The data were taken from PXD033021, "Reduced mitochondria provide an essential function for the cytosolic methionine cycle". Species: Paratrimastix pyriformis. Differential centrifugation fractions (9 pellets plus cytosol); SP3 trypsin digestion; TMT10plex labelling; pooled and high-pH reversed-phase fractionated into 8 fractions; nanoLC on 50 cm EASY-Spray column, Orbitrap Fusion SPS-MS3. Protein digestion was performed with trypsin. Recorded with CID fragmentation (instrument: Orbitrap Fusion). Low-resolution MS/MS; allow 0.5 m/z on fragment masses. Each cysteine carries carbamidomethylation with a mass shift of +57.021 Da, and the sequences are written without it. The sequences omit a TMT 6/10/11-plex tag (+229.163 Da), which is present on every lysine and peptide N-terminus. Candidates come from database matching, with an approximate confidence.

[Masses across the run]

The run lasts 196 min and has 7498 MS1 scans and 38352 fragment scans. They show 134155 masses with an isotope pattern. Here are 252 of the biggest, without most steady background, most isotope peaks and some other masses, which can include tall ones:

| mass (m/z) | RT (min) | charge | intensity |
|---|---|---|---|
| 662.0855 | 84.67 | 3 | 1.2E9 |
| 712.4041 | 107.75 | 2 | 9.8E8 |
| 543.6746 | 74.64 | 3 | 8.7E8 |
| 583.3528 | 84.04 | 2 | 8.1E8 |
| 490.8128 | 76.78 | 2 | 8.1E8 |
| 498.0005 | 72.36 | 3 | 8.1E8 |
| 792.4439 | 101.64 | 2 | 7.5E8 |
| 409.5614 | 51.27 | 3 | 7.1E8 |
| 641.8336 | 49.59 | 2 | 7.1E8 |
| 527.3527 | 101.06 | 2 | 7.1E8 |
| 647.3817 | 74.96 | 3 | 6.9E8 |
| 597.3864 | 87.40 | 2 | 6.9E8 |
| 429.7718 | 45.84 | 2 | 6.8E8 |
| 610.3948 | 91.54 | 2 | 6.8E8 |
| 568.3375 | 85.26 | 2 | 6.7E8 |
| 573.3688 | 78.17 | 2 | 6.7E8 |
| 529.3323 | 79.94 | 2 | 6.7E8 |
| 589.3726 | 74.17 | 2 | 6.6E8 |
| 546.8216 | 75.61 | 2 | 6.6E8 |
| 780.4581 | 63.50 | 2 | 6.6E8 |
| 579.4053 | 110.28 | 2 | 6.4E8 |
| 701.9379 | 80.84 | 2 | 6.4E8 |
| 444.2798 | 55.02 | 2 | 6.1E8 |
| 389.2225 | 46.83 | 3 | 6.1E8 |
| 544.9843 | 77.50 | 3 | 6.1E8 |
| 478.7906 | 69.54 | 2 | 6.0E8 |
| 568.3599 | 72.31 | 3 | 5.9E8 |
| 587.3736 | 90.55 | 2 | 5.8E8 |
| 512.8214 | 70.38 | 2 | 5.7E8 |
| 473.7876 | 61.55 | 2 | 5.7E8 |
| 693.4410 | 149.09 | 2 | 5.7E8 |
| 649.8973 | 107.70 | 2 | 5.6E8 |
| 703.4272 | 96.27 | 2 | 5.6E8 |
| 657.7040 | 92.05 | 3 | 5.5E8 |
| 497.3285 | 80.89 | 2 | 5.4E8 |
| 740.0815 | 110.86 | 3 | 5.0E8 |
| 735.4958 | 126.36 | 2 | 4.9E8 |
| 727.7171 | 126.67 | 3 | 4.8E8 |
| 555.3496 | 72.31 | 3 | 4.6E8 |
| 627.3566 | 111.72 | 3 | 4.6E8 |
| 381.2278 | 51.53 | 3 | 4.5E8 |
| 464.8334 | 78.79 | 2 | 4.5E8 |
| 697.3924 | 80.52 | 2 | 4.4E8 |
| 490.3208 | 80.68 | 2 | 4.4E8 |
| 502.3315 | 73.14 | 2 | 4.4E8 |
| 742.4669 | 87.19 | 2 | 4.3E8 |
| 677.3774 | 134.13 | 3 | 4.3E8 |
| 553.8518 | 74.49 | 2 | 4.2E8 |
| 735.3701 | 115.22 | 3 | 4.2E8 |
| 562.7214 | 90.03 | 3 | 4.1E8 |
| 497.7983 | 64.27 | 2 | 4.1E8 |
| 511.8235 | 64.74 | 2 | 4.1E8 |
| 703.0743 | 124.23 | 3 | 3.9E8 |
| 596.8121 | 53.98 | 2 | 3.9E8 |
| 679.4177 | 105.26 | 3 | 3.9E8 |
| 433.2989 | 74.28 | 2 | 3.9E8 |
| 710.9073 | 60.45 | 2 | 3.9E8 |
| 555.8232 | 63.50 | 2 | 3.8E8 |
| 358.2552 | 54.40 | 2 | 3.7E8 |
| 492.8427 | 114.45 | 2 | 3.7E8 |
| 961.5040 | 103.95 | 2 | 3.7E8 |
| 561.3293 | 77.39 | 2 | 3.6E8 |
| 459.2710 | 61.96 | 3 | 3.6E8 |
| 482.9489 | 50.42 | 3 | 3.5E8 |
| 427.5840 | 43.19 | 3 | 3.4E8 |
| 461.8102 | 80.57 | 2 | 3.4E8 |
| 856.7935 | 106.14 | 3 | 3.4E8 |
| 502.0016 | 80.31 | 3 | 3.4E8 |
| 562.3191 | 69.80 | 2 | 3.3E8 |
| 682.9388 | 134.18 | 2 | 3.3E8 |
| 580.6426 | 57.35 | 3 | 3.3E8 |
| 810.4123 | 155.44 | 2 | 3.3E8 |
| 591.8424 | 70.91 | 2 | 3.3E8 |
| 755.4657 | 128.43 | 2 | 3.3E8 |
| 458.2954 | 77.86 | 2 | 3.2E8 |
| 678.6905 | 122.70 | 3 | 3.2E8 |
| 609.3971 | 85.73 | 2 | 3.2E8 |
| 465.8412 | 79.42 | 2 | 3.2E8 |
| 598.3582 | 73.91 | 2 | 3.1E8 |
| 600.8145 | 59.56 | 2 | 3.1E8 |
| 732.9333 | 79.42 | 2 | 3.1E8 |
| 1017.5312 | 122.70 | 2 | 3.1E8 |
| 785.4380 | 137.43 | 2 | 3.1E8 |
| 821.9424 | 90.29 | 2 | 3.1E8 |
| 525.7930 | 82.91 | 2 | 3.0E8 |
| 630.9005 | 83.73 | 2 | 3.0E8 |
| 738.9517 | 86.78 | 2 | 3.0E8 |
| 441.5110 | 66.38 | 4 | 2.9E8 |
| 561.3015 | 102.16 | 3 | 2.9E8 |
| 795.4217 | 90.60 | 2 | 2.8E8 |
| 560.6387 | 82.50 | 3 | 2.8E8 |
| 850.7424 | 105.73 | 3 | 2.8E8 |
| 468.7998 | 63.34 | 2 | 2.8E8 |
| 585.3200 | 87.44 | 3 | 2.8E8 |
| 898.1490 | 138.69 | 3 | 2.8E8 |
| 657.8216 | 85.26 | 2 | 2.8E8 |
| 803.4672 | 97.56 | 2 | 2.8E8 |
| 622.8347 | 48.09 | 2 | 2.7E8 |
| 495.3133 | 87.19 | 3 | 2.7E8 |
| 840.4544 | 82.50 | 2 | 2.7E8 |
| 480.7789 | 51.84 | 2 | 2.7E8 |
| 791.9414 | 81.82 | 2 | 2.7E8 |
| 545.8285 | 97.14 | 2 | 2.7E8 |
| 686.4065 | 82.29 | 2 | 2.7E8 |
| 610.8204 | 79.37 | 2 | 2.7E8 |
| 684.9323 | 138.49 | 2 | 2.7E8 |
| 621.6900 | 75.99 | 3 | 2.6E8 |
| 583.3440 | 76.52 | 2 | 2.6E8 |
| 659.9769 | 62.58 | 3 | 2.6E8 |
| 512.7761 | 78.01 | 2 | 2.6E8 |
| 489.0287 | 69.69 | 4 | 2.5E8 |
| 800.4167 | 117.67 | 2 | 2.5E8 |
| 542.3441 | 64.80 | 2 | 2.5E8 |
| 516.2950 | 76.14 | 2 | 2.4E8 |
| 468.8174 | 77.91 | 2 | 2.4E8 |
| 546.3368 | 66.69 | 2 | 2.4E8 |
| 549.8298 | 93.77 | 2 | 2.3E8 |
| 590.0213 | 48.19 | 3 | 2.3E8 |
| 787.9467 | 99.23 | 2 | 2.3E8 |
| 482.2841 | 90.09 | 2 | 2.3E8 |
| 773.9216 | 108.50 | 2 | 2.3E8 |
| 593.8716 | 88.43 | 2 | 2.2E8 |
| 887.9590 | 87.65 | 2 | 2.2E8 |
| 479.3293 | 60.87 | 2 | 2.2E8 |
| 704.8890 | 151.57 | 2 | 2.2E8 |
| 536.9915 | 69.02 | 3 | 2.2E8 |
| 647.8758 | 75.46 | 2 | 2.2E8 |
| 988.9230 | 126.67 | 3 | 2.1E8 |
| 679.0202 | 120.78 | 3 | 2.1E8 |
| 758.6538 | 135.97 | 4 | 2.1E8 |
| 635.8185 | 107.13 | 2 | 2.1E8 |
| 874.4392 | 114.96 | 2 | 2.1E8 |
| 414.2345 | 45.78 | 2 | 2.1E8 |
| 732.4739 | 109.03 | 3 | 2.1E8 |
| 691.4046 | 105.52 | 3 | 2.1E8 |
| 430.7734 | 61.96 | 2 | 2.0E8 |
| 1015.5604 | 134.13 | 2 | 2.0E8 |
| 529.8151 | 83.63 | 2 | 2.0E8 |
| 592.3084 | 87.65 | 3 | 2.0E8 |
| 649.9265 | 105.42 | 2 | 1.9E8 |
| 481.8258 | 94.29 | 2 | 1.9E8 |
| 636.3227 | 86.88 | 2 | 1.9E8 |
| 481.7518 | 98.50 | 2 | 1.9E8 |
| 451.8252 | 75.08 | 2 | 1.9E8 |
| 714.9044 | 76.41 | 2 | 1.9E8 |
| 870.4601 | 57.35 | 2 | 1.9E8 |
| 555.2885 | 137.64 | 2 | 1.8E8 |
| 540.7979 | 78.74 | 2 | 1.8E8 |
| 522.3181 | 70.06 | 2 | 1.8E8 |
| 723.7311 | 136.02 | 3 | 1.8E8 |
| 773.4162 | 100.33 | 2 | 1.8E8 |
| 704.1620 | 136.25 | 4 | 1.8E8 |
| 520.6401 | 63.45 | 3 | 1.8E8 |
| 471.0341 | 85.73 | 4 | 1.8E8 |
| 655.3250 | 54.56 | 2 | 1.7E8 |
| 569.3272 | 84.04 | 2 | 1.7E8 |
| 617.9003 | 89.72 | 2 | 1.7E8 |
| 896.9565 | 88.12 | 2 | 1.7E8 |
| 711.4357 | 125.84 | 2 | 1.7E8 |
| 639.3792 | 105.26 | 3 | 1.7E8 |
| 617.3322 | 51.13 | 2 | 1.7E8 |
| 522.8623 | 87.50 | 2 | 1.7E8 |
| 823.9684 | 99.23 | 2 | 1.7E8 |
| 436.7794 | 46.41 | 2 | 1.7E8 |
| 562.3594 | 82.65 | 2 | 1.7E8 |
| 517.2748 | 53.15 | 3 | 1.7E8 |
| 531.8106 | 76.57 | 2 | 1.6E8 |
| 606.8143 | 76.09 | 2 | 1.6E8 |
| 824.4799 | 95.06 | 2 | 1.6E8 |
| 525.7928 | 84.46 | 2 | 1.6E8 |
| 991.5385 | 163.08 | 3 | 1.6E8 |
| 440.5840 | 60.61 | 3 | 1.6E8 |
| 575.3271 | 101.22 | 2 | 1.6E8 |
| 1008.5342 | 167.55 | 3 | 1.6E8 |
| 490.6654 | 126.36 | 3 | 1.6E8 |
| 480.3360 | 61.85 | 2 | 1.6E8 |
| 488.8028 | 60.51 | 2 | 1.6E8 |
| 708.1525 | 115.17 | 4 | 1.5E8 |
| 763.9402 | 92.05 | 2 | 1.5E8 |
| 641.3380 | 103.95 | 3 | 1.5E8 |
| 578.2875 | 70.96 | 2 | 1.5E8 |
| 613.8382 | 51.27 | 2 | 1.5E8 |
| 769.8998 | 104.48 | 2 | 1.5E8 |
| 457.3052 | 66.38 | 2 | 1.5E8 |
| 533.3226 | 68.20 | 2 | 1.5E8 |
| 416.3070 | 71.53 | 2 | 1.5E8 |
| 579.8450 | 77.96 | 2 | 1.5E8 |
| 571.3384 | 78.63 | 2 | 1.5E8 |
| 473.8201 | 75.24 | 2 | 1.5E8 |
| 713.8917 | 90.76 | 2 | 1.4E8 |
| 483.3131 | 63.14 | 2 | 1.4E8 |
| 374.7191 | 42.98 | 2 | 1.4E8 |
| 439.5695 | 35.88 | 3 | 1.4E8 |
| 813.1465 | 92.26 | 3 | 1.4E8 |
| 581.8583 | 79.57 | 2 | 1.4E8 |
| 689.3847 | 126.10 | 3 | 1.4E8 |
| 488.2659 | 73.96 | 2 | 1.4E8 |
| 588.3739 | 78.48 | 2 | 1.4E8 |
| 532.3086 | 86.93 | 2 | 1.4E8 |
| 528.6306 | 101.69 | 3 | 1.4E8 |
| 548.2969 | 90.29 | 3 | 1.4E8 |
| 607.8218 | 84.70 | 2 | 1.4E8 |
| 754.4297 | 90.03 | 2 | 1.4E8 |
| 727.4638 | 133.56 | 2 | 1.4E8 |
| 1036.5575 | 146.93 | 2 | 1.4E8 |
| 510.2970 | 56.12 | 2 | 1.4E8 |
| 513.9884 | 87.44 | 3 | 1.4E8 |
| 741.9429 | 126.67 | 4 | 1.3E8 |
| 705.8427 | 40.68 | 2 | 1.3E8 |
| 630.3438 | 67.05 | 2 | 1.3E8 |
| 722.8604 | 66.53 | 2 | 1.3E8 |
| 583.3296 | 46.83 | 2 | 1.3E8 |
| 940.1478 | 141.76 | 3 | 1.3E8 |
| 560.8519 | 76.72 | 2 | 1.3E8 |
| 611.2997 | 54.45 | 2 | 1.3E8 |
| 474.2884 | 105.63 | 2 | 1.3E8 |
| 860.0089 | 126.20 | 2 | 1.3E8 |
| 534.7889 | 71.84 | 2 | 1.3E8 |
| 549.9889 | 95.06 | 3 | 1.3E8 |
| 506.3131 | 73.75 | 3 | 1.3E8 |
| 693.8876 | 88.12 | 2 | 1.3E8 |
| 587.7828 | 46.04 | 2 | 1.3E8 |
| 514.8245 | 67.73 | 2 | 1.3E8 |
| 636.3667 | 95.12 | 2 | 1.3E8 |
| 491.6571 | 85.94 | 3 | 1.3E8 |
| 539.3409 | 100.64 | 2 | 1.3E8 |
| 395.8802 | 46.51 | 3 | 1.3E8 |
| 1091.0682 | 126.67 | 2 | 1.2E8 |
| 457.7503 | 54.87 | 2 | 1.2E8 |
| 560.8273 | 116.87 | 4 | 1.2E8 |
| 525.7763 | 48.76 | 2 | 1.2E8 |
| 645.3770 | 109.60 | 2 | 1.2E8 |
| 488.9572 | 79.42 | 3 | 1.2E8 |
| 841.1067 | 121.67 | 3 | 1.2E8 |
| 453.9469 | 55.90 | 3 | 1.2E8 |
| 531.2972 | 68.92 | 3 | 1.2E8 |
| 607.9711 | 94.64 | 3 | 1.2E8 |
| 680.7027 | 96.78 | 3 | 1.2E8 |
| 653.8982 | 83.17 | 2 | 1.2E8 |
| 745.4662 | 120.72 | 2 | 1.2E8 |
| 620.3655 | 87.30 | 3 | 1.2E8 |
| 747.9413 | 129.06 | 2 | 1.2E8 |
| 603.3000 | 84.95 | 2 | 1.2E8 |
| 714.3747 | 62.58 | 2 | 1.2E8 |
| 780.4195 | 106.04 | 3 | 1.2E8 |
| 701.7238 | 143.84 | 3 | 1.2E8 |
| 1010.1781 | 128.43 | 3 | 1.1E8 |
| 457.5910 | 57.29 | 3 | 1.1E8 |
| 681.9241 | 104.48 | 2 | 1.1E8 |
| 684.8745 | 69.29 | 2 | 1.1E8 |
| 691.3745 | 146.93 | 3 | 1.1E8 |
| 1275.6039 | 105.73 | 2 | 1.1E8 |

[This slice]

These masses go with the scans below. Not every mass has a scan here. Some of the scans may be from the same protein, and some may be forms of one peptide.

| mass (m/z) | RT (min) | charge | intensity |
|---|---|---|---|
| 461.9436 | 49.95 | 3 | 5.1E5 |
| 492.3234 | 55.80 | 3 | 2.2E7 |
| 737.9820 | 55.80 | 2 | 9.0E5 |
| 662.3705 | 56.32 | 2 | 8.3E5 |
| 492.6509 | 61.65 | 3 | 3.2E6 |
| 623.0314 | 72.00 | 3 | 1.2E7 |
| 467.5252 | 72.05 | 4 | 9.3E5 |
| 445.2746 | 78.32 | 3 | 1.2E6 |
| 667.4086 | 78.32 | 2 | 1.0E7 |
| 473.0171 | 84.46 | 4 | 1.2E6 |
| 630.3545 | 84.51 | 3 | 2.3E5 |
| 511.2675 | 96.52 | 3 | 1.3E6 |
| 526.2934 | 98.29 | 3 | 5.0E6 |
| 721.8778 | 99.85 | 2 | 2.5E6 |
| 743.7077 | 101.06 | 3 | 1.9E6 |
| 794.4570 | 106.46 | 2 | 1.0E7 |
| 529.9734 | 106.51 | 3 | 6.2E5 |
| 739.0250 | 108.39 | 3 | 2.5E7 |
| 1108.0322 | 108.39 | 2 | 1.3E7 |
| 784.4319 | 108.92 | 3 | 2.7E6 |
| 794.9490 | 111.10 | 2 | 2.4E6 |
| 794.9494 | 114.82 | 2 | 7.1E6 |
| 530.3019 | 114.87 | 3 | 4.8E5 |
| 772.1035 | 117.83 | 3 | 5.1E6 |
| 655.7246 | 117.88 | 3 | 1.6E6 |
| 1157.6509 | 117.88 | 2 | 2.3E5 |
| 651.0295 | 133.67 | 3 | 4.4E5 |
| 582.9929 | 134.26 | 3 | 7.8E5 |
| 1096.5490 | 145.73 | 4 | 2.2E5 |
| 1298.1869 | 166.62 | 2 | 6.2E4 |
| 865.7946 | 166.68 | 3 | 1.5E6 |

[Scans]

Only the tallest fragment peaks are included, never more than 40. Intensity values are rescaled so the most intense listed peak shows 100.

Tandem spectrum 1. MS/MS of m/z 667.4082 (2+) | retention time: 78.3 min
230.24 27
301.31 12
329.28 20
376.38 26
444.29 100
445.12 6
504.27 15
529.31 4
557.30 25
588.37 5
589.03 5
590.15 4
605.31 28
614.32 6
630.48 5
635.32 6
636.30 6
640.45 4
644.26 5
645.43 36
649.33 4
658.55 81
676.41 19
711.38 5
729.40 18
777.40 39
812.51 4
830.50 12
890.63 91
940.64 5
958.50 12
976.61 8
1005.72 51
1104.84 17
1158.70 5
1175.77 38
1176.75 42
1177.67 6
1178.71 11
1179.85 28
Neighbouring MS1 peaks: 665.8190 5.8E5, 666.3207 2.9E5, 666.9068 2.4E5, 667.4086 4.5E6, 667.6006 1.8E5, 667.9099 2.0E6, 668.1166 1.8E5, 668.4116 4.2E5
Peak identities:
* 376.38 = y1
* 504.27 = y2
* 605.31 = y3
* 676.41 = y4
* 777.40 = y5
* 890.63 = y6
* 1005.72 = y7
* 329.28 = b1
* 444.29 = b2
* 557.30 = b3
* 729.40 = b5
* 830.50 = b6
* 958.50 = b7
* 588.37 = y3-NH3
* 640.45 = b4-H2O
* 711.38 = b5-H2O
* 812.51 = b6-H2O
* 940.64 = b7-H2O
* 301.31 = a1
* 529.31 = a3
* 630.48 = a4
* 658.55 = prec-H2O++
* 445.12 = b2 M+1
Possible peptides: {"VDLTATQK": "secure, 99%"}
Source protein: Dynein heavy chain (PAPYR_11509, A0ABQ8U988)

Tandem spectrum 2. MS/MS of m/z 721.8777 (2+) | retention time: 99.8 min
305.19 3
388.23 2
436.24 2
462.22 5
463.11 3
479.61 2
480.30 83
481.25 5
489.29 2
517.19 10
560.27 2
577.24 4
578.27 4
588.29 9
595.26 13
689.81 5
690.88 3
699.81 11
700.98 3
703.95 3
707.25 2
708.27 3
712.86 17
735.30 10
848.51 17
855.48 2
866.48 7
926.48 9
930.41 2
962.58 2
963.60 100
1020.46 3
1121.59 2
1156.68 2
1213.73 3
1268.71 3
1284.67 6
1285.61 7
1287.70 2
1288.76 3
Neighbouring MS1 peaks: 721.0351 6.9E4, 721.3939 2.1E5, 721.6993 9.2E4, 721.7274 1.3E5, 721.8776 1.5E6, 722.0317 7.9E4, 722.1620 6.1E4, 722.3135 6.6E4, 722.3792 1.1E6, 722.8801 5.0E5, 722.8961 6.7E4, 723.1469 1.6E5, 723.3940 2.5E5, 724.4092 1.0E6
Peak identities:
* 480.30 = y4
* 595.26 = y5
* 708.27 = y6
* 855.48 = y7
* 926.48 = y8
* 1156.68 = y10
* 388.23 = b2
* 517.19 = b3
* 588.29 = b4
* 735.30 = b5
* 848.51 = b6
* 963.60 = b7
* 1020.46 = b8
* 1121.59 = b9
* 1268.71 = b10
* 305.19 = y2-NH3
* 462.22 = y4-H2O
* 577.24 = y5-H2O
* 489.29 = a3
* 560.27 = a4
* 712.86 = prec-H2O++
* 481.25 = y4 M+1
Possible peptides: {"GTEAFLN[Deamidated]GTFR": "secure, 99%"}
Source protein: Dynein heavy chain (PAPYR_11509, A0ABQ8U988)

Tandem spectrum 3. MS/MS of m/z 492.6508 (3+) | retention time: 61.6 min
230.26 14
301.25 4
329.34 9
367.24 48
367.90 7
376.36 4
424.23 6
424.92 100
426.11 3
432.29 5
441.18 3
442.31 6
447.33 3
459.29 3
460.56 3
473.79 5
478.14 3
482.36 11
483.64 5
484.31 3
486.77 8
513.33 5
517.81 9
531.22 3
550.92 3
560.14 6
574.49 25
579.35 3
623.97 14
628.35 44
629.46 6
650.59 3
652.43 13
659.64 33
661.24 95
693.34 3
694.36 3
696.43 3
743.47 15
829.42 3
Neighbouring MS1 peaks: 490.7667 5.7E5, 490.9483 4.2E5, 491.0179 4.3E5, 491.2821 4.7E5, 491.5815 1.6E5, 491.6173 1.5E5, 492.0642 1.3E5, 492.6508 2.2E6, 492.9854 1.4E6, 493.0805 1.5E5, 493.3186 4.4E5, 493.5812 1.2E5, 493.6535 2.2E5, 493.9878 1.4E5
Peak identities:
* 376.36 = y1
* 367.24 = y2++
* 424.92 = y3++
* 482.36 = y4++
* 517.81 = y5++
* 574.49 = y6++
* 329.34 = b1
* 442.31 = b2
* 513.33 = b3
* 628.35 = b4
* 743.47 = b5
* 550.92 = b6++
* 301.25 = a1
* 629.46 = b4 M+1
Possible peptides: {"VIAN[Deamidated]DKK": "secure, 99%"}
Source protein: Large ribosomal subunit protein eL22 (PAPYR_1076, A0ABQ8UVK2)

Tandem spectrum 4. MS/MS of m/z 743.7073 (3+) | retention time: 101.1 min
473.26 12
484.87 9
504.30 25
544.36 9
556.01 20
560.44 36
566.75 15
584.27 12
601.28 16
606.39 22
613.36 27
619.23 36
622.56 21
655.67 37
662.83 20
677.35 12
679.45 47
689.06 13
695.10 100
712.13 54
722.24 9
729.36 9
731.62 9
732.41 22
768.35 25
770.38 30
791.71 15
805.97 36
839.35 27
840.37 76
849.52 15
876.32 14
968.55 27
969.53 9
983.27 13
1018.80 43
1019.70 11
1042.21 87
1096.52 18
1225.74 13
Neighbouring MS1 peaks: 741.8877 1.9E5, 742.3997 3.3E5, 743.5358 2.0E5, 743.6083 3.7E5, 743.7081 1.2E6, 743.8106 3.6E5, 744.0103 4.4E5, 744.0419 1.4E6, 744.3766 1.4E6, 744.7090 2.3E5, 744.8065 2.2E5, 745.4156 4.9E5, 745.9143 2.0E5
Peak identities:
* 504.30 = y2
* 619.23 = y3
* 876.32 = y6
* 731.62 = y11++
* 768.35 = b4
* 839.35 = b5
* 968.55 = b6
* 484.87 = b6++
* 1096.52 = b7
* 1225.74 = b8
* 613.36 = b8++
* 677.35 = b9++
* 770.38 = b11++
* 805.97 = b12++
* 1042.21 = b14++
* 601.28 = y3-H2O
* 729.36 = y5-H2O
* 969.53 = b6 M+1
Possible peptides: {"YFN[Deamidated]IAEQEQEGADKQ": "probable, 95%"}
Source protein: Large ribosomal subunit protein eL22 (PAPYR_1076, A0ABQ8UVK2)

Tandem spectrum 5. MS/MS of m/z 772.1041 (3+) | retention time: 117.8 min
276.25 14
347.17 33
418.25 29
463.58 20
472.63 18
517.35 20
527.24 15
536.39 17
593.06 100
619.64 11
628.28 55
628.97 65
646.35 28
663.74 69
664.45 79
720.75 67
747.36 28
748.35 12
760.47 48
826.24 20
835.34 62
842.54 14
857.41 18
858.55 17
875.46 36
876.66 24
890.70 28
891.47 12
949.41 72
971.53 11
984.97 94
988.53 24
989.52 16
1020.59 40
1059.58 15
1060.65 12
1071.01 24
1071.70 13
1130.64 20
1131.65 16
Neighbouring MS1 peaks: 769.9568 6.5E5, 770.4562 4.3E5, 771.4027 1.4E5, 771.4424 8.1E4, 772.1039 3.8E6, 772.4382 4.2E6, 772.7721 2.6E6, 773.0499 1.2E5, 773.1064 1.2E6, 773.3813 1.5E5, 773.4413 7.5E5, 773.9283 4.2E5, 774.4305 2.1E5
Peak identities:
* 276.25 = y2
* 347.17 = y3
* 418.25 = y4
* 517.35 = y5
* 646.35 = y6
* 747.36 = y7
* 875.46 = y8
* 988.53 = y9
* 1059.58 = y10
* 1130.64 = y11
* 842.54 = b6
* 1071.70 = b8
* 536.39 = b8++
* 593.06 = b9++
* 628.28 = b10++
* 663.74 = b11++
* 720.75 = b12++
* 835.34 = b14++
* 949.41 = b16++
* 984.97 = b17++
* 1071.01 = b19++
* 857.41 = y8-H2O
* 971.53 = y9-NH3
* 619.64 = b10-H2O++
* 826.24 = b14-H2O++
* 890.70 = b15-H2O++
* 748.35 = y7 M+1
* 876.66 = y8 M+1
* 989.52 = y9 M+1
* 1060.65 = y10 M+1
* 1131.65 = y11 M+1
Possible peptides: {"QLATAQTQIAALQTEVAATR": "secure, 99%"}
Source protein: Dynein heavy chain (PAPYR_11509, A0ABQ8U988)

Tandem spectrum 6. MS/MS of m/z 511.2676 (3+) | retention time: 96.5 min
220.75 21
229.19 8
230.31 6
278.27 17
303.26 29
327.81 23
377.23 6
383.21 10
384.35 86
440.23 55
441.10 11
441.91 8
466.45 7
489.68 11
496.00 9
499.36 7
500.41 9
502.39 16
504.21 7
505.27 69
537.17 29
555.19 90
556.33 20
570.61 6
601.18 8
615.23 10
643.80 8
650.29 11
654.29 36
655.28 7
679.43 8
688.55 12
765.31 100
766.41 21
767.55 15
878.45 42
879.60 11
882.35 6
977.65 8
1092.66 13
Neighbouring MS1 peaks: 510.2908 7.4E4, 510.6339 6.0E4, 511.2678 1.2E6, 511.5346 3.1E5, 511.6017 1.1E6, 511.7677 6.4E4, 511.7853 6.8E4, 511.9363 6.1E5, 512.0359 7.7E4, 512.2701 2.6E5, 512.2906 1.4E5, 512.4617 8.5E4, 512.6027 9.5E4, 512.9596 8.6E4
Peak identities:
* 303.26 = y3
* 440.23 = y4
* 220.75 = y4++
* 555.19 = y5
* 278.27 = y5++
* 654.29 = y6
* 327.81 = y6++
* 384.35 = y7++
* 882.35 = y8
* 377.23 = b1
* 537.17 = b2
* 650.29 = b3
* 765.31 = b4
* 383.21 = b4++
* 878.45 = b5
* 977.65 = b6
* 1092.66 = b7
* 615.23 = b8++
* 643.80 = b9++
* 679.43 = b10++
* 229.19 = y2-NH3
* 505.27 = prec-H2O+++
* 441.10 = y4 M+1
* 556.33 = y5 M+1
* 655.28 = y6 M+1
* 766.41 = b4 M+1
* 879.60 = b5 M+1
Possible peptides: {"FCLDLVDHGAR": "secure, 99%"}
Source protein: Uncharacterized protein (PAPYR_12269, A0ABQ8U244)

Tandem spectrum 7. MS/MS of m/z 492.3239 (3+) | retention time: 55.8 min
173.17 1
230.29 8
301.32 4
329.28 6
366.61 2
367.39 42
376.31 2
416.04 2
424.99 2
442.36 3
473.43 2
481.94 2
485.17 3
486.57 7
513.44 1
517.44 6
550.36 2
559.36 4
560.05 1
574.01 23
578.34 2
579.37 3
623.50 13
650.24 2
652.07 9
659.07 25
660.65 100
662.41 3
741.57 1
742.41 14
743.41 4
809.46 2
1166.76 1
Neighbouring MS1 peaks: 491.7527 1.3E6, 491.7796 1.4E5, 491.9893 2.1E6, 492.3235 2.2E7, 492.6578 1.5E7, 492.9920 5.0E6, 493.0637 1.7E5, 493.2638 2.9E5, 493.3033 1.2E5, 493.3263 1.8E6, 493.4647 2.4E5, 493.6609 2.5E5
Against scan 3, this peptide measures about 0.98 Da lighter. The peaks in common include that scan's b1, b2, b3, y1, y2++, y5++ and y6++.
Peak identities:
* 376.31 = y1
* 367.39 = y2++
* 517.44 = y5++
* 574.01 = y6++
* 329.28 = b1
* 442.36 = b2
* 513.44 = b3
* 742.41 = b5
* 550.36 = b6++
* 301.32 = a1
* 486.57 = prec-H2O+++
* 743.41 = b5 M+1
Possible peptides: {"VIANDKK": "secure, 99%"}
Source protein: Large ribosomal subunit protein eL22 (PAPYR_1076, A0ABQ8UVK2)

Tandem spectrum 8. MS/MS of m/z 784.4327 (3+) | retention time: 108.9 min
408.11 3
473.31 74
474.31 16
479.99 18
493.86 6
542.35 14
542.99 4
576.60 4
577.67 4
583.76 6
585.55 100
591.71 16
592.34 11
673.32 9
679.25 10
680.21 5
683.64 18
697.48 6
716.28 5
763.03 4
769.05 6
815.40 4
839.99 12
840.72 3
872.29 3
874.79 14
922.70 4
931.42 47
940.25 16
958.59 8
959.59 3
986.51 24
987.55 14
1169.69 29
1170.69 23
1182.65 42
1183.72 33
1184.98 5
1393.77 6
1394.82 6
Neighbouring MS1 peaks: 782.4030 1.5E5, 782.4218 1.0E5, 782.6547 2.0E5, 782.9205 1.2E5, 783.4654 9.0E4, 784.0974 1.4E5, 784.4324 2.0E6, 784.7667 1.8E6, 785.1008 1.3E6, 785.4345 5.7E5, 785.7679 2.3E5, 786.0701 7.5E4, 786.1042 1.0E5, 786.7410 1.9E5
Peak identities:
* 473.31 = y2
* 673.32 = y4
* 958.59 = y7
* 479.99 = y7++
* 1169.69 = y9
* 585.55 = y9++
* 683.64 = y11++
* 769.05 = y13++
* 716.28 = b5
* 815.40 = b6
* 986.51 = b8
* 493.86 = b8++
* 542.35 = b9++
* 1182.65 = b10
* 591.71 = b10++
* 1393.77 = b12
* 697.48 = b12++
* 839.99 = b15++
* 940.25 = b17++
* 474.31 = y2 M+1
* 987.55 = b8 M+1
* 1170.69 = y9 M+1
* 1183.72 = b10 M+1
* 1394.82 = b12 M+1
Possible peptides: {"SVNADVGNPVPNPGMSIPK": "probable, 90%"}
Source protein: Solute carrier family 35 member F6 (PAPYR_10365, A0ABQ8U679)

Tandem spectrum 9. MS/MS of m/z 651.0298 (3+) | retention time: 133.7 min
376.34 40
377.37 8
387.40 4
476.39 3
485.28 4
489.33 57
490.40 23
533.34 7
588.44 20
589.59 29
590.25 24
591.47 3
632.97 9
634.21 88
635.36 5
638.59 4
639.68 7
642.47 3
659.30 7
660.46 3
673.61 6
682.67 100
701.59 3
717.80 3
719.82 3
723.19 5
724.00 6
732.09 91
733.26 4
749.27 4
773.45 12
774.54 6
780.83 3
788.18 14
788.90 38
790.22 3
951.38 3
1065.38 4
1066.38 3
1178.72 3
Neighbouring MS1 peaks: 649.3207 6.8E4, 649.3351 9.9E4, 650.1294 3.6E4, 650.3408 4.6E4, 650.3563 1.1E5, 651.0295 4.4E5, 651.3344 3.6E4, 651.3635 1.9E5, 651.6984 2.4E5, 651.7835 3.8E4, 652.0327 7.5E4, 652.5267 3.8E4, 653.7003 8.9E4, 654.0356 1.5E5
Peak identities:
* 376.34 = y1
* 489.33 = y2
* 588.44 = y3
* 659.30 = y4
* 773.45 = y5
* 387.40 = y5++
* 788.18 = y12++
* 749.27 = b4
* 951.38 = b6
* 476.39 = b6++
* 1065.38 = b7
* 533.34 = b7++
* 1178.72 = b8
* 589.59 = b8++
* 682.67 = b10++
* 732.09 = b11++
* 788.90 = b12++
* 642.47 = y4-NH3
* 377.37 = y1 M+1
* 490.40 = y2 M+1
* 660.46 = y4 M+1
* 774.54 = y5 M+1
* 1066.38 = b7 M+1
Possible peptides: {"FDQEMANINAVLK": "secure, 99%"}
Source protein: Thiamine pyrophosphokinase (PAPYR_3983, A0ABQ8URD4)

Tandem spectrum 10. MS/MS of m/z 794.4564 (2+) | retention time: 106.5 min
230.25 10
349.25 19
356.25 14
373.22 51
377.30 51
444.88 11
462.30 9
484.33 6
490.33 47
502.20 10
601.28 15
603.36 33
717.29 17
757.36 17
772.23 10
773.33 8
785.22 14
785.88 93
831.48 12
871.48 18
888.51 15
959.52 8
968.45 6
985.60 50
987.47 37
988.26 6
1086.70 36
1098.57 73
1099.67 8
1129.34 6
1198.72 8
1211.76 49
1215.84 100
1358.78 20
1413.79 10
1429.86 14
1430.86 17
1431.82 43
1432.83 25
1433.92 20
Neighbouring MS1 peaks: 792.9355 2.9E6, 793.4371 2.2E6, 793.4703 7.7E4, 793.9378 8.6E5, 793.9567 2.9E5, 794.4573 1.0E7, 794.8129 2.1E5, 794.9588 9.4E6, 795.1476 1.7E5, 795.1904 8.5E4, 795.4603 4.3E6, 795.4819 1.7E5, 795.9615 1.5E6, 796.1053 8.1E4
Peak identities:
* 373.22 = y3
* 502.20 = y4
* 601.28 = y5
* 757.36 = y7
* 871.48 = y8
* 985.60 = y9
* 1098.57 = y10
* 1211.76 = y11
* 377.30 = b1
* 490.33 = b2
* 603.36 = b3
* 717.29 = b4
* 831.48 = b5
* 888.51 = b6
* 987.47 = b7
* 1086.70 = b8
* 1215.84 = b9
* 1413.79 = b11
* 356.25 = y3-NH3
* 968.45 = y9-NH3
* 1198.72 = b9-NH3
* 349.25 = a1
* 462.30 = a2
* 785.88 = prec-H2O++
* 1099.67 = y10 M+1
Possible peptides: {"FILNNGVVEPTR": "secure, 99%"}
Source protein: Uncharacterized protein (PAPYR_12269, A0ABQ8U244)

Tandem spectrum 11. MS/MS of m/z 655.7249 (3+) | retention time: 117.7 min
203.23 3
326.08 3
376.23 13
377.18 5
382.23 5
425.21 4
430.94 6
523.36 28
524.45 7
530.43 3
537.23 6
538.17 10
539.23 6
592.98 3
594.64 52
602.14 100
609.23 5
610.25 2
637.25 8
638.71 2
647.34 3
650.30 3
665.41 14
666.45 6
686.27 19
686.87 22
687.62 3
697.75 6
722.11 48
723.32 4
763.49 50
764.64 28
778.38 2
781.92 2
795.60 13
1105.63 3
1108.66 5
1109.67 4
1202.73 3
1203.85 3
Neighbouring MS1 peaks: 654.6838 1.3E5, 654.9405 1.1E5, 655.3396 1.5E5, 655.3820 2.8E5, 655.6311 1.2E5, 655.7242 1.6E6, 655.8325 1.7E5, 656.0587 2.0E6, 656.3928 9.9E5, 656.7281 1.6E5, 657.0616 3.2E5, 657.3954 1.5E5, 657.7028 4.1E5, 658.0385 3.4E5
Peak identities:
* 376.23 = y1
* 523.36 = y2
* 665.41 = y4
* 778.38 = y5
* 1105.63 = y8
* 1202.73 = y9
* 602.14 = y9++
* 537.23 = b3
* 763.49 = b5
* 382.23 = b5++
* 430.94 = b6++
* 594.64 = b9++
* 686.87 = b11++
* 722.11 = b12++
* 795.60 = b13++
* 647.34 = y4-H2O
* 592.98 = y9-H2O++
* 377.18 = y1 M+1
* 524.45 = y2 M+1
* 666.45 = y4 M+1
* 764.64 = b5 M+1
Possible peptides: {"VHALLPPDDLAAFK": "secure, 99%"}
Source protein: Dynein heavy chain (PAPYR_11509, A0ABQ8U988)

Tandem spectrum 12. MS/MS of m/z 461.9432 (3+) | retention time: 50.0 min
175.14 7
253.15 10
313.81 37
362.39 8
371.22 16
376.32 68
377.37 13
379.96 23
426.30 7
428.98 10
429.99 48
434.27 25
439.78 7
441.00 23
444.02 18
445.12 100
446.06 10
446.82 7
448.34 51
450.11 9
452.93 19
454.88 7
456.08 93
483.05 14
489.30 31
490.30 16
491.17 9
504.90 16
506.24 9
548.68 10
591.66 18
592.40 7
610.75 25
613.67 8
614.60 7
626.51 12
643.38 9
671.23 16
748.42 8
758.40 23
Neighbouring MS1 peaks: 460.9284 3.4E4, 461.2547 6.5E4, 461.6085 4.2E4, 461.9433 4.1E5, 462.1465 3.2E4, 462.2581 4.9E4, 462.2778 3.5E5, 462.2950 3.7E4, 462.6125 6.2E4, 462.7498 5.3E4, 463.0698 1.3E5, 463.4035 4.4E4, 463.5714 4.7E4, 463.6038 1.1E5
Peak identities:
* 376.32 = y1
* 489.30 = y2
* 626.51 = y3
* 313.81 = y3++
* 506.24 = b2
* 643.38 = b3
* 758.40 = b4
* 379.96 = b4++
* 448.34 = b5++
* 504.90 = b6++
* 362.39 = y4-H2O++
* 456.08 = prec-H2O+++
* 377.37 = y1 M+1
Possible peptides: {"YLHDHIK": "secure, 99%"}
Source protein: Large ribosomal subunit protein eL22 (PAPYR_1076, A0ABQ8UVK2)

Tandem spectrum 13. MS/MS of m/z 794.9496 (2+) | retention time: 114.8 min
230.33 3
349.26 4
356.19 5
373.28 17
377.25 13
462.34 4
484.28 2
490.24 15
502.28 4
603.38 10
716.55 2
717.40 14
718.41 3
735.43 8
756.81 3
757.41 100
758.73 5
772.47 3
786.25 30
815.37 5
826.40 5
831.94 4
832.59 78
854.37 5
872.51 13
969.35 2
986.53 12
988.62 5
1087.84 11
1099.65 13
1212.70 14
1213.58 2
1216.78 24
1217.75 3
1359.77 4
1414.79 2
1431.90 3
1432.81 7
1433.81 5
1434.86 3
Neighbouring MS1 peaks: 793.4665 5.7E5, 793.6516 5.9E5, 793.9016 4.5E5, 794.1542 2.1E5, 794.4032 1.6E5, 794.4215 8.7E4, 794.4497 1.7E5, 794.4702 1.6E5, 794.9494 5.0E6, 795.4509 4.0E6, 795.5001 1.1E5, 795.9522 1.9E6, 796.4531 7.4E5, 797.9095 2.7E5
Compared with scan 10, the neutral mass is about 0.99 Da heavier. Shared peaks include that scan's b1, b2, b3, b4, y3, y4 and y7.
Peak identities:
* 373.28 = y3
* 502.28 = y4
* 757.41 = y7
* 872.51 = y8
* 986.53 = y9
* 1099.65 = y10
* 1212.70 = y11
* 377.25 = b1
* 490.24 = b2
* 603.38 = b3
* 717.40 = b4
* 832.59 = b5
* 988.62 = b7
* 1087.84 = b8
* 1216.78 = b9
* 1414.79 = b11
* 356.19 = y3-NH3
* 484.28 = y4-H2O
* 854.37 = y8-H2O
* 815.37 = b5-NH3
* 349.26 = a1
* 462.34 = a2
* 786.25 = prec-H2O++
* 718.41 = b4 M+1
* 1213.58 = y11 M+1
* 1217.75 = b9 M+1
Possible peptides: {"FILNN[Deamidated]GVVEPTR": "secure, 99%"}
Source protein: Uncharacterized protein (PAPYR_12269, A0ABQ8U244)

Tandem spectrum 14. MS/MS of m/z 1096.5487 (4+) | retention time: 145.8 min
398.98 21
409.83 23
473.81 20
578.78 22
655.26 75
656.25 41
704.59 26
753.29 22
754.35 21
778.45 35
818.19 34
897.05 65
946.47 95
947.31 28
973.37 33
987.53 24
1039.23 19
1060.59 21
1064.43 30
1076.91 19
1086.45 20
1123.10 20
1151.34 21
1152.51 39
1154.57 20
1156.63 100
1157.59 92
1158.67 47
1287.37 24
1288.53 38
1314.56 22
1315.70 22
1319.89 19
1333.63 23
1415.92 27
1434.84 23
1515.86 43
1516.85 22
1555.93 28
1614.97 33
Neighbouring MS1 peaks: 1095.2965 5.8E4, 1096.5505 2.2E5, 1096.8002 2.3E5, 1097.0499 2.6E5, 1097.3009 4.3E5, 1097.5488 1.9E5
Peak identities:
* 1060.59 = y9
* 1515.86 = y14
* 818.19 = b6
* 409.83 = b6++
* 946.47 = b7
* 473.81 = b7++
* 1156.63 = b9
* 578.78 = b9++
* 1154.57 = b21++
* 1434.84 = b26++
* 1314.56 = y12-NH3
* 655.26 = y6 or b5
* 947.31 = b7 M+1
* 1157.59 = b9 M+1
* 1315.70 = y12-NH3 M+1
* 1516.85 = y14 M+1
Possible peptides: {"SAPVAYQPIPTAEPSAPPM[Oxidation]GVPAEYTPSPSSYNQPQVQAL": "uncertain, 60%"}
Source protein: Solute carrier family 35 member F6 (PAPYR_10365, A0ABQ8U679), if the peptide is right

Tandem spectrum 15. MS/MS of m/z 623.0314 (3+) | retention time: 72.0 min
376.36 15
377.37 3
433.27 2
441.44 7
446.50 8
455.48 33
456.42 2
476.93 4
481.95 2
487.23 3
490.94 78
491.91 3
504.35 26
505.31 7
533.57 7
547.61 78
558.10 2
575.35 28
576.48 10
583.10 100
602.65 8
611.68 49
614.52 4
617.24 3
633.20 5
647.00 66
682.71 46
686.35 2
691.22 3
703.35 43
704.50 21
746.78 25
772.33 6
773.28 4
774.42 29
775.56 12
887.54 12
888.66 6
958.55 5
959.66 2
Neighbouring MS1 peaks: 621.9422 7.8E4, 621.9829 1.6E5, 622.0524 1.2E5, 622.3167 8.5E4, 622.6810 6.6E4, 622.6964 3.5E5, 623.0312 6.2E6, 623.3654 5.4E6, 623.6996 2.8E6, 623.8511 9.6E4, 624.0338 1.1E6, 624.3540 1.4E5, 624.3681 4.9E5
Peak identities:
* 376.36 = y1
* 504.35 = y2
* 575.35 = y3
* 703.35 = y5
* 774.42 = y6
* 887.54 = y7
* 958.55 = y8
* 772.33 = b6
* 455.48 = b7++
* 490.94 = b8++
* 547.61 = b9++
* 583.10 = b10++
* 611.68 = b11++
* 647.00 = b12++
* 682.71 = b13++
* 746.78 = b14++
* 686.35 = y5-NH3
* 377.37 = y1 M+1
* 505.31 = y2 M+1
* 576.48 = y3 M+1
* 704.50 = y5 M+1
* 773.28 = b6 M+1
* 775.56 = y6 M+1
* 888.66 = y7 M+1
* 959.66 = y8 M+1
Possible peptides: {"AELAGTHALAGAAQK": "secure, 99%"}
Source protein: Dynein heavy chain (PAPYR_11509, A0ABQ8U988)

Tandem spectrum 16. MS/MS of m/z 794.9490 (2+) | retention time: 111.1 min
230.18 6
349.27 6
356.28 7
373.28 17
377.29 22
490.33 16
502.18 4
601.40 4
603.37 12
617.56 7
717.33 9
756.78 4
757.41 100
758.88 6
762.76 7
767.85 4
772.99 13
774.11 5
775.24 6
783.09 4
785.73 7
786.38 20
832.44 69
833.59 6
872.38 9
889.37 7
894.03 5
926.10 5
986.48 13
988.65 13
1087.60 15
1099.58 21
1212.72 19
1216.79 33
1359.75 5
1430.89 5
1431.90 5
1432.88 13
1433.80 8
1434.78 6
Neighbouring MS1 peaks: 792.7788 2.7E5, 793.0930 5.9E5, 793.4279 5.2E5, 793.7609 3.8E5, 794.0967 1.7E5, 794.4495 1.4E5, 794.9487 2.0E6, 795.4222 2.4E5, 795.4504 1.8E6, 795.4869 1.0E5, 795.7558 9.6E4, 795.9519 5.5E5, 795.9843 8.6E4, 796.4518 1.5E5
Same precursor as scan 13, but 4 min earlier. Recurring here: that scan's b9, y3, y4, y7, y8, y9, y10 and y11.
Peak identities:
* 373.28 = y3
* 502.18 = y4
* 601.40 = y5
* 757.41 = y7
* 872.38 = y8
* 986.48 = y9
* 1099.58 = y10
* 1212.72 = y11
* 377.29 = b1
* 490.33 = b2
* 603.37 = b3
* 717.33 = b4
* 832.44 = b5
* 889.37 = b6
* 988.65 = b7
* 1087.60 = b8
* 1216.79 = b9
* 356.28 = y3-NH3
* 349.27 = a1
* 833.59 = b5 M+1
Possible peptides: {"FILNN[Deamidated]GVVEPTR": "secure, 99%"}
Source protein: Uncharacterized protein (PAPYR_12269, A0ABQ8U244)

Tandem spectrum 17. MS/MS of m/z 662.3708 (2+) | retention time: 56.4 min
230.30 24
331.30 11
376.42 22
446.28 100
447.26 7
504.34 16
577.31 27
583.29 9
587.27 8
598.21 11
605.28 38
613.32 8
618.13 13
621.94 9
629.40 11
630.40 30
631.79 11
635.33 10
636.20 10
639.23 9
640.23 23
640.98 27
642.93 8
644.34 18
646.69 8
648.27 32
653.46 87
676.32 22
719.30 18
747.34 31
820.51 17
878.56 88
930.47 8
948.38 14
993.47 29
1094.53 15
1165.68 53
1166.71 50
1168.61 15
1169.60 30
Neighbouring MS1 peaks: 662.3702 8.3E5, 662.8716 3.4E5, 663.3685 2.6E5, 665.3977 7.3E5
Peak identities:
* 376.42 = y1
* 504.34 = y2
* 605.28 = y3
* 676.32 = y4
* 747.34 = y5
* 878.56 = y6
* 993.47 = y7
* 331.30 = b1
* 446.28 = b2
* 577.31 = b3
* 648.27 = b4
* 719.30 = b5
* 820.51 = b6
* 948.38 = b7
* 587.27 = y3-H2O
* 630.40 = b4-H2O
* 930.47 = b7-H2O
* 653.46 = prec-H2O++
* 447.26 = b2 M+1
Possible peptides: {"TDMAATQK": "secure, 99%"}
Source protein: Dynein heavy chain (PAPYR_11509, A0ABQ8U988)

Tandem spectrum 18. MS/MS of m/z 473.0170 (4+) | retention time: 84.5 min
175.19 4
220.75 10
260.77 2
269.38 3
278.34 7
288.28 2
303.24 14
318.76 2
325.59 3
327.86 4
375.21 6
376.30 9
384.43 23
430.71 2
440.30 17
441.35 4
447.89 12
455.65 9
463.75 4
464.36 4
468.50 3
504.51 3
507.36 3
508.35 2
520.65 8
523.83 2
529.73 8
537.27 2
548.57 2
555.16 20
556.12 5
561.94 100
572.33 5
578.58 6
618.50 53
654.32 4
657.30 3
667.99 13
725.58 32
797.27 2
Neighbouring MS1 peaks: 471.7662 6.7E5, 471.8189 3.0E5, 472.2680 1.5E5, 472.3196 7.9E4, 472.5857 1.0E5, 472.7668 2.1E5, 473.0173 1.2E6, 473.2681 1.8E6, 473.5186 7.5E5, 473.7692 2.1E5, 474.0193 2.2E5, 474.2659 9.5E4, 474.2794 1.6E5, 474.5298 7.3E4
Against scan 6, this peptide measures about 357.26 Da heavier. Shared peaks include that scan's y3, y4, y4++, y5, y5++, y6, y6++ and y7++. Moved by the same mass, divided by the ion's charge: scan 6's b4++ to 561.94 (b5++ here).
Peak identities:
* 175.19 = y1
* 303.24 = y3
* 440.30 = y4
* 220.75 = y4++
* 555.16 = y5
* 278.34 = y5++
* 654.32 = y6
* 327.86 = y6++
* 384.43 = y7++
* 578.58 = y10++
* 447.89 = b3++
* 504.51 = b4++
* 561.94 = b5++
* 618.50 = b6++
* 667.99 = b7++
* 725.58 = b8++
* 529.73 = b9+++
* 537.27 = y5-H2O
* 441.35 = y4 M+1
* 556.12 = y5 M+1
Possible peptides: {"KFCLDLVDHGAR": "secure, 99%"}
Source protein: Uncharacterized protein (PAPYR_12269, A0ABQ8U244)

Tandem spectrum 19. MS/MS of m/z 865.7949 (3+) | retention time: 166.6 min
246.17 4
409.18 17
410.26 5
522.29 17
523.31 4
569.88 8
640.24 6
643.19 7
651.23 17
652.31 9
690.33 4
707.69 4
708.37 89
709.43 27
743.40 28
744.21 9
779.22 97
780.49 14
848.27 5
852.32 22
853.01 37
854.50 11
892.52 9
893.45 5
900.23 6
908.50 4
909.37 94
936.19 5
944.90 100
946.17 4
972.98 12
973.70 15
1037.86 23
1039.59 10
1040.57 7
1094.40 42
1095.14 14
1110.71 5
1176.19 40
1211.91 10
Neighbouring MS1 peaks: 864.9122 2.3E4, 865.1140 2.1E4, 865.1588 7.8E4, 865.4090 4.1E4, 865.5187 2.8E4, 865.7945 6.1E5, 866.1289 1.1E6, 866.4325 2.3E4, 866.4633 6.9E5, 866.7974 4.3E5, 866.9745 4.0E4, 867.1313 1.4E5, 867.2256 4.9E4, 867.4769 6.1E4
Peak identities:
* 246.17 = y2
* 409.18 = y3
* 522.29 = y4
* 651.23 = y5
* 708.37 = y6
* 892.52 = y8
* 1039.59 = y9
* 640.24 = b4
* 569.88 = b10++
* 643.19 = b11++
* 743.40 = b13++
* 852.32 = b15++
* 944.90 = b17++
* 972.98 = b18++
* 1037.86 = b19++
* 1094.40 = b20++
* 690.33 = y6-H2O
* 900.23 = b16-H2O++
* 780.49 = a6
* 779.22 = y7 or b14++
* 909.37 = b7 or b16++
* 410.26 = y3 M+1
* 523.31 = y4 M+1
* 652.31 = y5 M+1
* 709.43 = y6 M+1
* 893.45 = y8 M+1
* 1040.57 = y9 M+1
Possible peptides: {"LEPAPATSAAFEAAFLAGEIYAR": "secure, 99%"}
Source protein: Uncharacterized protein (PAPYR_12269, A0ABQ8U244)

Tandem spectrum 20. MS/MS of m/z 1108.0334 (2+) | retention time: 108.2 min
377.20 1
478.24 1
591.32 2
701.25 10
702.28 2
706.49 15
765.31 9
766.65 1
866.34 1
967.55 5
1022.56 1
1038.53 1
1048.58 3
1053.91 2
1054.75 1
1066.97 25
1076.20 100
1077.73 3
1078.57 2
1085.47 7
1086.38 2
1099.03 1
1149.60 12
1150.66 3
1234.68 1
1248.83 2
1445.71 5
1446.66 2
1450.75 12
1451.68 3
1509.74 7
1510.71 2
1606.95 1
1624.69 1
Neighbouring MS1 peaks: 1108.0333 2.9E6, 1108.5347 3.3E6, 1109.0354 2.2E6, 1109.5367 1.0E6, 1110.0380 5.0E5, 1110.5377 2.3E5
Peak identities:
* 765.31 = y7
* 1149.60 = y11
* 1509.74 = y14
* 706.49 = b4
* 967.55 = b6
* 1066.97 = b7
* 1234.68 = b9
* 1450.75 = b11
* 1048.58 = b7-H2O
* 1150.66 = y11 M+1
* 1451.68 = b11 M+1
* 1510.71 = y14 M+1
Possible peptides: {"FTLDCTVPATDGVM[Oxidation]EASR": "secure, 99%"}
Source protein: Large ribosomal subunit protein eL22 (PAPYR_1076, A0ABQ8UVK2)

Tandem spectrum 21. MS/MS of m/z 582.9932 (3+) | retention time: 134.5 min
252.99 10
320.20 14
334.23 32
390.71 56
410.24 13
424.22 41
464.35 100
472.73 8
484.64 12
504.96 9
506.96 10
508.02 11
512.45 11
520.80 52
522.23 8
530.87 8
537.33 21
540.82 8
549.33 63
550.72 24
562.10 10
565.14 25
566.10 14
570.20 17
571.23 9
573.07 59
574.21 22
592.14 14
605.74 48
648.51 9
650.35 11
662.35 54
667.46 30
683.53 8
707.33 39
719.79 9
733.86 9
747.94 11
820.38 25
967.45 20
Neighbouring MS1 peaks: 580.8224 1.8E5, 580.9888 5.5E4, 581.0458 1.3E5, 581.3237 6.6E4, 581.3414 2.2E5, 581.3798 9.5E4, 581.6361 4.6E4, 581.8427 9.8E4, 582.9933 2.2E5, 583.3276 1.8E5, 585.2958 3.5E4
Peak identities:
* 252.99 = y2
* 424.22 = y4
* 537.33 = y5
* 650.35 = y6
* 707.33 = y7
* 820.38 = y8
* 967.45 = y9
* 484.64 = y9++
* 667.46 = b3
* 334.23 = b3++
* 390.71 = b4++
* 464.35 = b5++
* 520.80 = b6++
* 549.33 = b7++
* 605.74 = b8++
* 662.35 = b9++
* 747.94 = b11++
Possible peptides: {"WNHLFLGILGNPH": "secure, 99%"}
Source protein: Dynein heavy chain (PAPYR_11509, A0ABQ8U988)

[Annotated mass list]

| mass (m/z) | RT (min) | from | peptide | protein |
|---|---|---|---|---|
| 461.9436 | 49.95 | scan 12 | YLHDHIK | Large ribosomal subunit protein eL22 (A0ABQ8UVK2) |
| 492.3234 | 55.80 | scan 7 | VIANDKK | Large ribosomal subunit protein eL22 (A0ABQ8UVK2) |
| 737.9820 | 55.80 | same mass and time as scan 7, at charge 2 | VIANDKK | Large ribosomal subunit protein eL22 (A0ABQ8UVK2) |
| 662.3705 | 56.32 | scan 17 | TDMAATQK | Dynein heavy chain (A0ABQ8U988) |
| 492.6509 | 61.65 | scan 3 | VIAN[Deamidated]DKK | Large ribosomal subunit protein eL22 (A0ABQ8UVK2) |
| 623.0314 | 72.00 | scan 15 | AELAGTHALAGAAQK | Dynein heavy chain (A0ABQ8U988) |
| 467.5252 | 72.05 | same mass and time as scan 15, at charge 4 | AELAGTHALAGAAQK | Dynein heavy chain (A0ABQ8U988) |
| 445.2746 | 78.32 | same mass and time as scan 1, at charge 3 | VDLTATQK | Dynein heavy chain (A0ABQ8U988) |
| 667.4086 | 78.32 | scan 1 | VDLTATQK | Dynein heavy chain (A0ABQ8U988) |
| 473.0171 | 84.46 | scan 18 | KFCLDLVDHGAR | Uncharacterized protein (A0ABQ8U244) |
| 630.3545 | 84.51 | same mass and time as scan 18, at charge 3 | KFCLDLVDHGAR | Uncharacterized protein (A0ABQ8U244) |
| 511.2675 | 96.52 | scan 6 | FCLDLVDHGAR | Uncharacterized protein (A0ABQ8U244) |
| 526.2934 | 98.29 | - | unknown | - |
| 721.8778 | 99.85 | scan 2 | GTEAFLN[Deamidated]GTFR | Dynein heavy chain (A0ABQ8U988) |
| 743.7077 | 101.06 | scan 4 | YFN[Deamidated]IAEQEQEGADKQ | Large ribosomal subunit protein eL22 (A0ABQ8UVK2) |
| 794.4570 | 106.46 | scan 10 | FILNNGVVEPTR | Uncharacterized protein (A0ABQ8U244) |
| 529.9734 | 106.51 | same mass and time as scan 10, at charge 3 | FILNNGVVEPTR | Uncharacterized protein (A0ABQ8U244) |
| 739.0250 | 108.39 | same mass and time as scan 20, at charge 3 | FTLDCTVPATDGVM[Oxidation]EASR | Large ribosomal subunit protein eL22 (A0ABQ8UVK2) |
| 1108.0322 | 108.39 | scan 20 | FTLDCTVPATDGVM[Oxidation]EASR | Large ribosomal subunit protein eL22 (A0ABQ8UVK2) |
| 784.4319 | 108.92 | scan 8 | SVNADVGNPVPNPGMSIPK | Solute carrier family 35 member F6 (A0ABQ8U679) |
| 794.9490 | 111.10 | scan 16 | FILNN[Deamidated]GVVEPTR | Uncharacterized protein (A0ABQ8U244) |
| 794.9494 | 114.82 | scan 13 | FILNN[Deamidated]GVVEPTR | Uncharacterized protein (A0ABQ8U244) |
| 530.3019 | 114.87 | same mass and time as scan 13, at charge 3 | FILNN[Deamidated]GVVEPTR | Uncharacterized protein (A0ABQ8U244) |
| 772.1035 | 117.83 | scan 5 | QLATAQTQIAALQTEVAATR | Dynein heavy chain (A0ABQ8U988) |
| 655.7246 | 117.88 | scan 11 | VHALLPPDDLAAFK | Dynein heavy chain (A0ABQ8U988) |
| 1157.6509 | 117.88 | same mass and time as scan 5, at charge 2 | QLATAQTQIAALQTEVAATR | Dynein heavy chain (A0ABQ8U988) |
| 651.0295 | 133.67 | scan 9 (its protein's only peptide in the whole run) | FDQEMANINAVLK | Thiamine pyrophosphokinase (A0ABQ8URD4) (rests on one peptide) |
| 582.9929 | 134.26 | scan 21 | WNHLFLGILGNPH | Dynein heavy chain (A0ABQ8U988) |
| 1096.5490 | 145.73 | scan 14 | SAPVAYQPIPTAEPSAPPM[Oxidation]GVPAEYTPSPSSYNQPQVQAL (uncertain) | Solute carrier family 35 member F6 (A0ABQ8U679), if the peptide is right |
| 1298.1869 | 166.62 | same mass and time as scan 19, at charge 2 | LEPAPATSAAFEAAFLAGEIYAR | Uncharacterized protein (A0ABQ8U244) |
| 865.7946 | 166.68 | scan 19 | LEPAPATSAAFEAAFLAGEIYAR | Uncharacterized protein (A0ABQ8U244) |

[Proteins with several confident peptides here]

- Scans 1, 2, 5, 11, 15, 17 and 21: 7 peptides of Dynein heavy chain (PAPYR_11509, A0ABQ8U988). These scans cover residues 258-271, 348-355, 569-588, 603-617, 733-740, 1052-1064 and 1133-1143 of its 1203 residues.
- Scans 3, 4, 7, 12 and 20: 4 peptides of Large ribosomal subunit protein eL22 (PAPYR_1076, A0ABQ8UVK2). These scans cover residues 15-32, 36-42, 95-101 and 107-121 of its 121 residues.
- Scans 6, 10, 13, 16, 18 and 19: 4 peptides of Uncharacterized protein (PAPYR_12269, A0ABQ8U244). These scans cover residues 104-126, 171-182 and 307-318 of its 324 residues.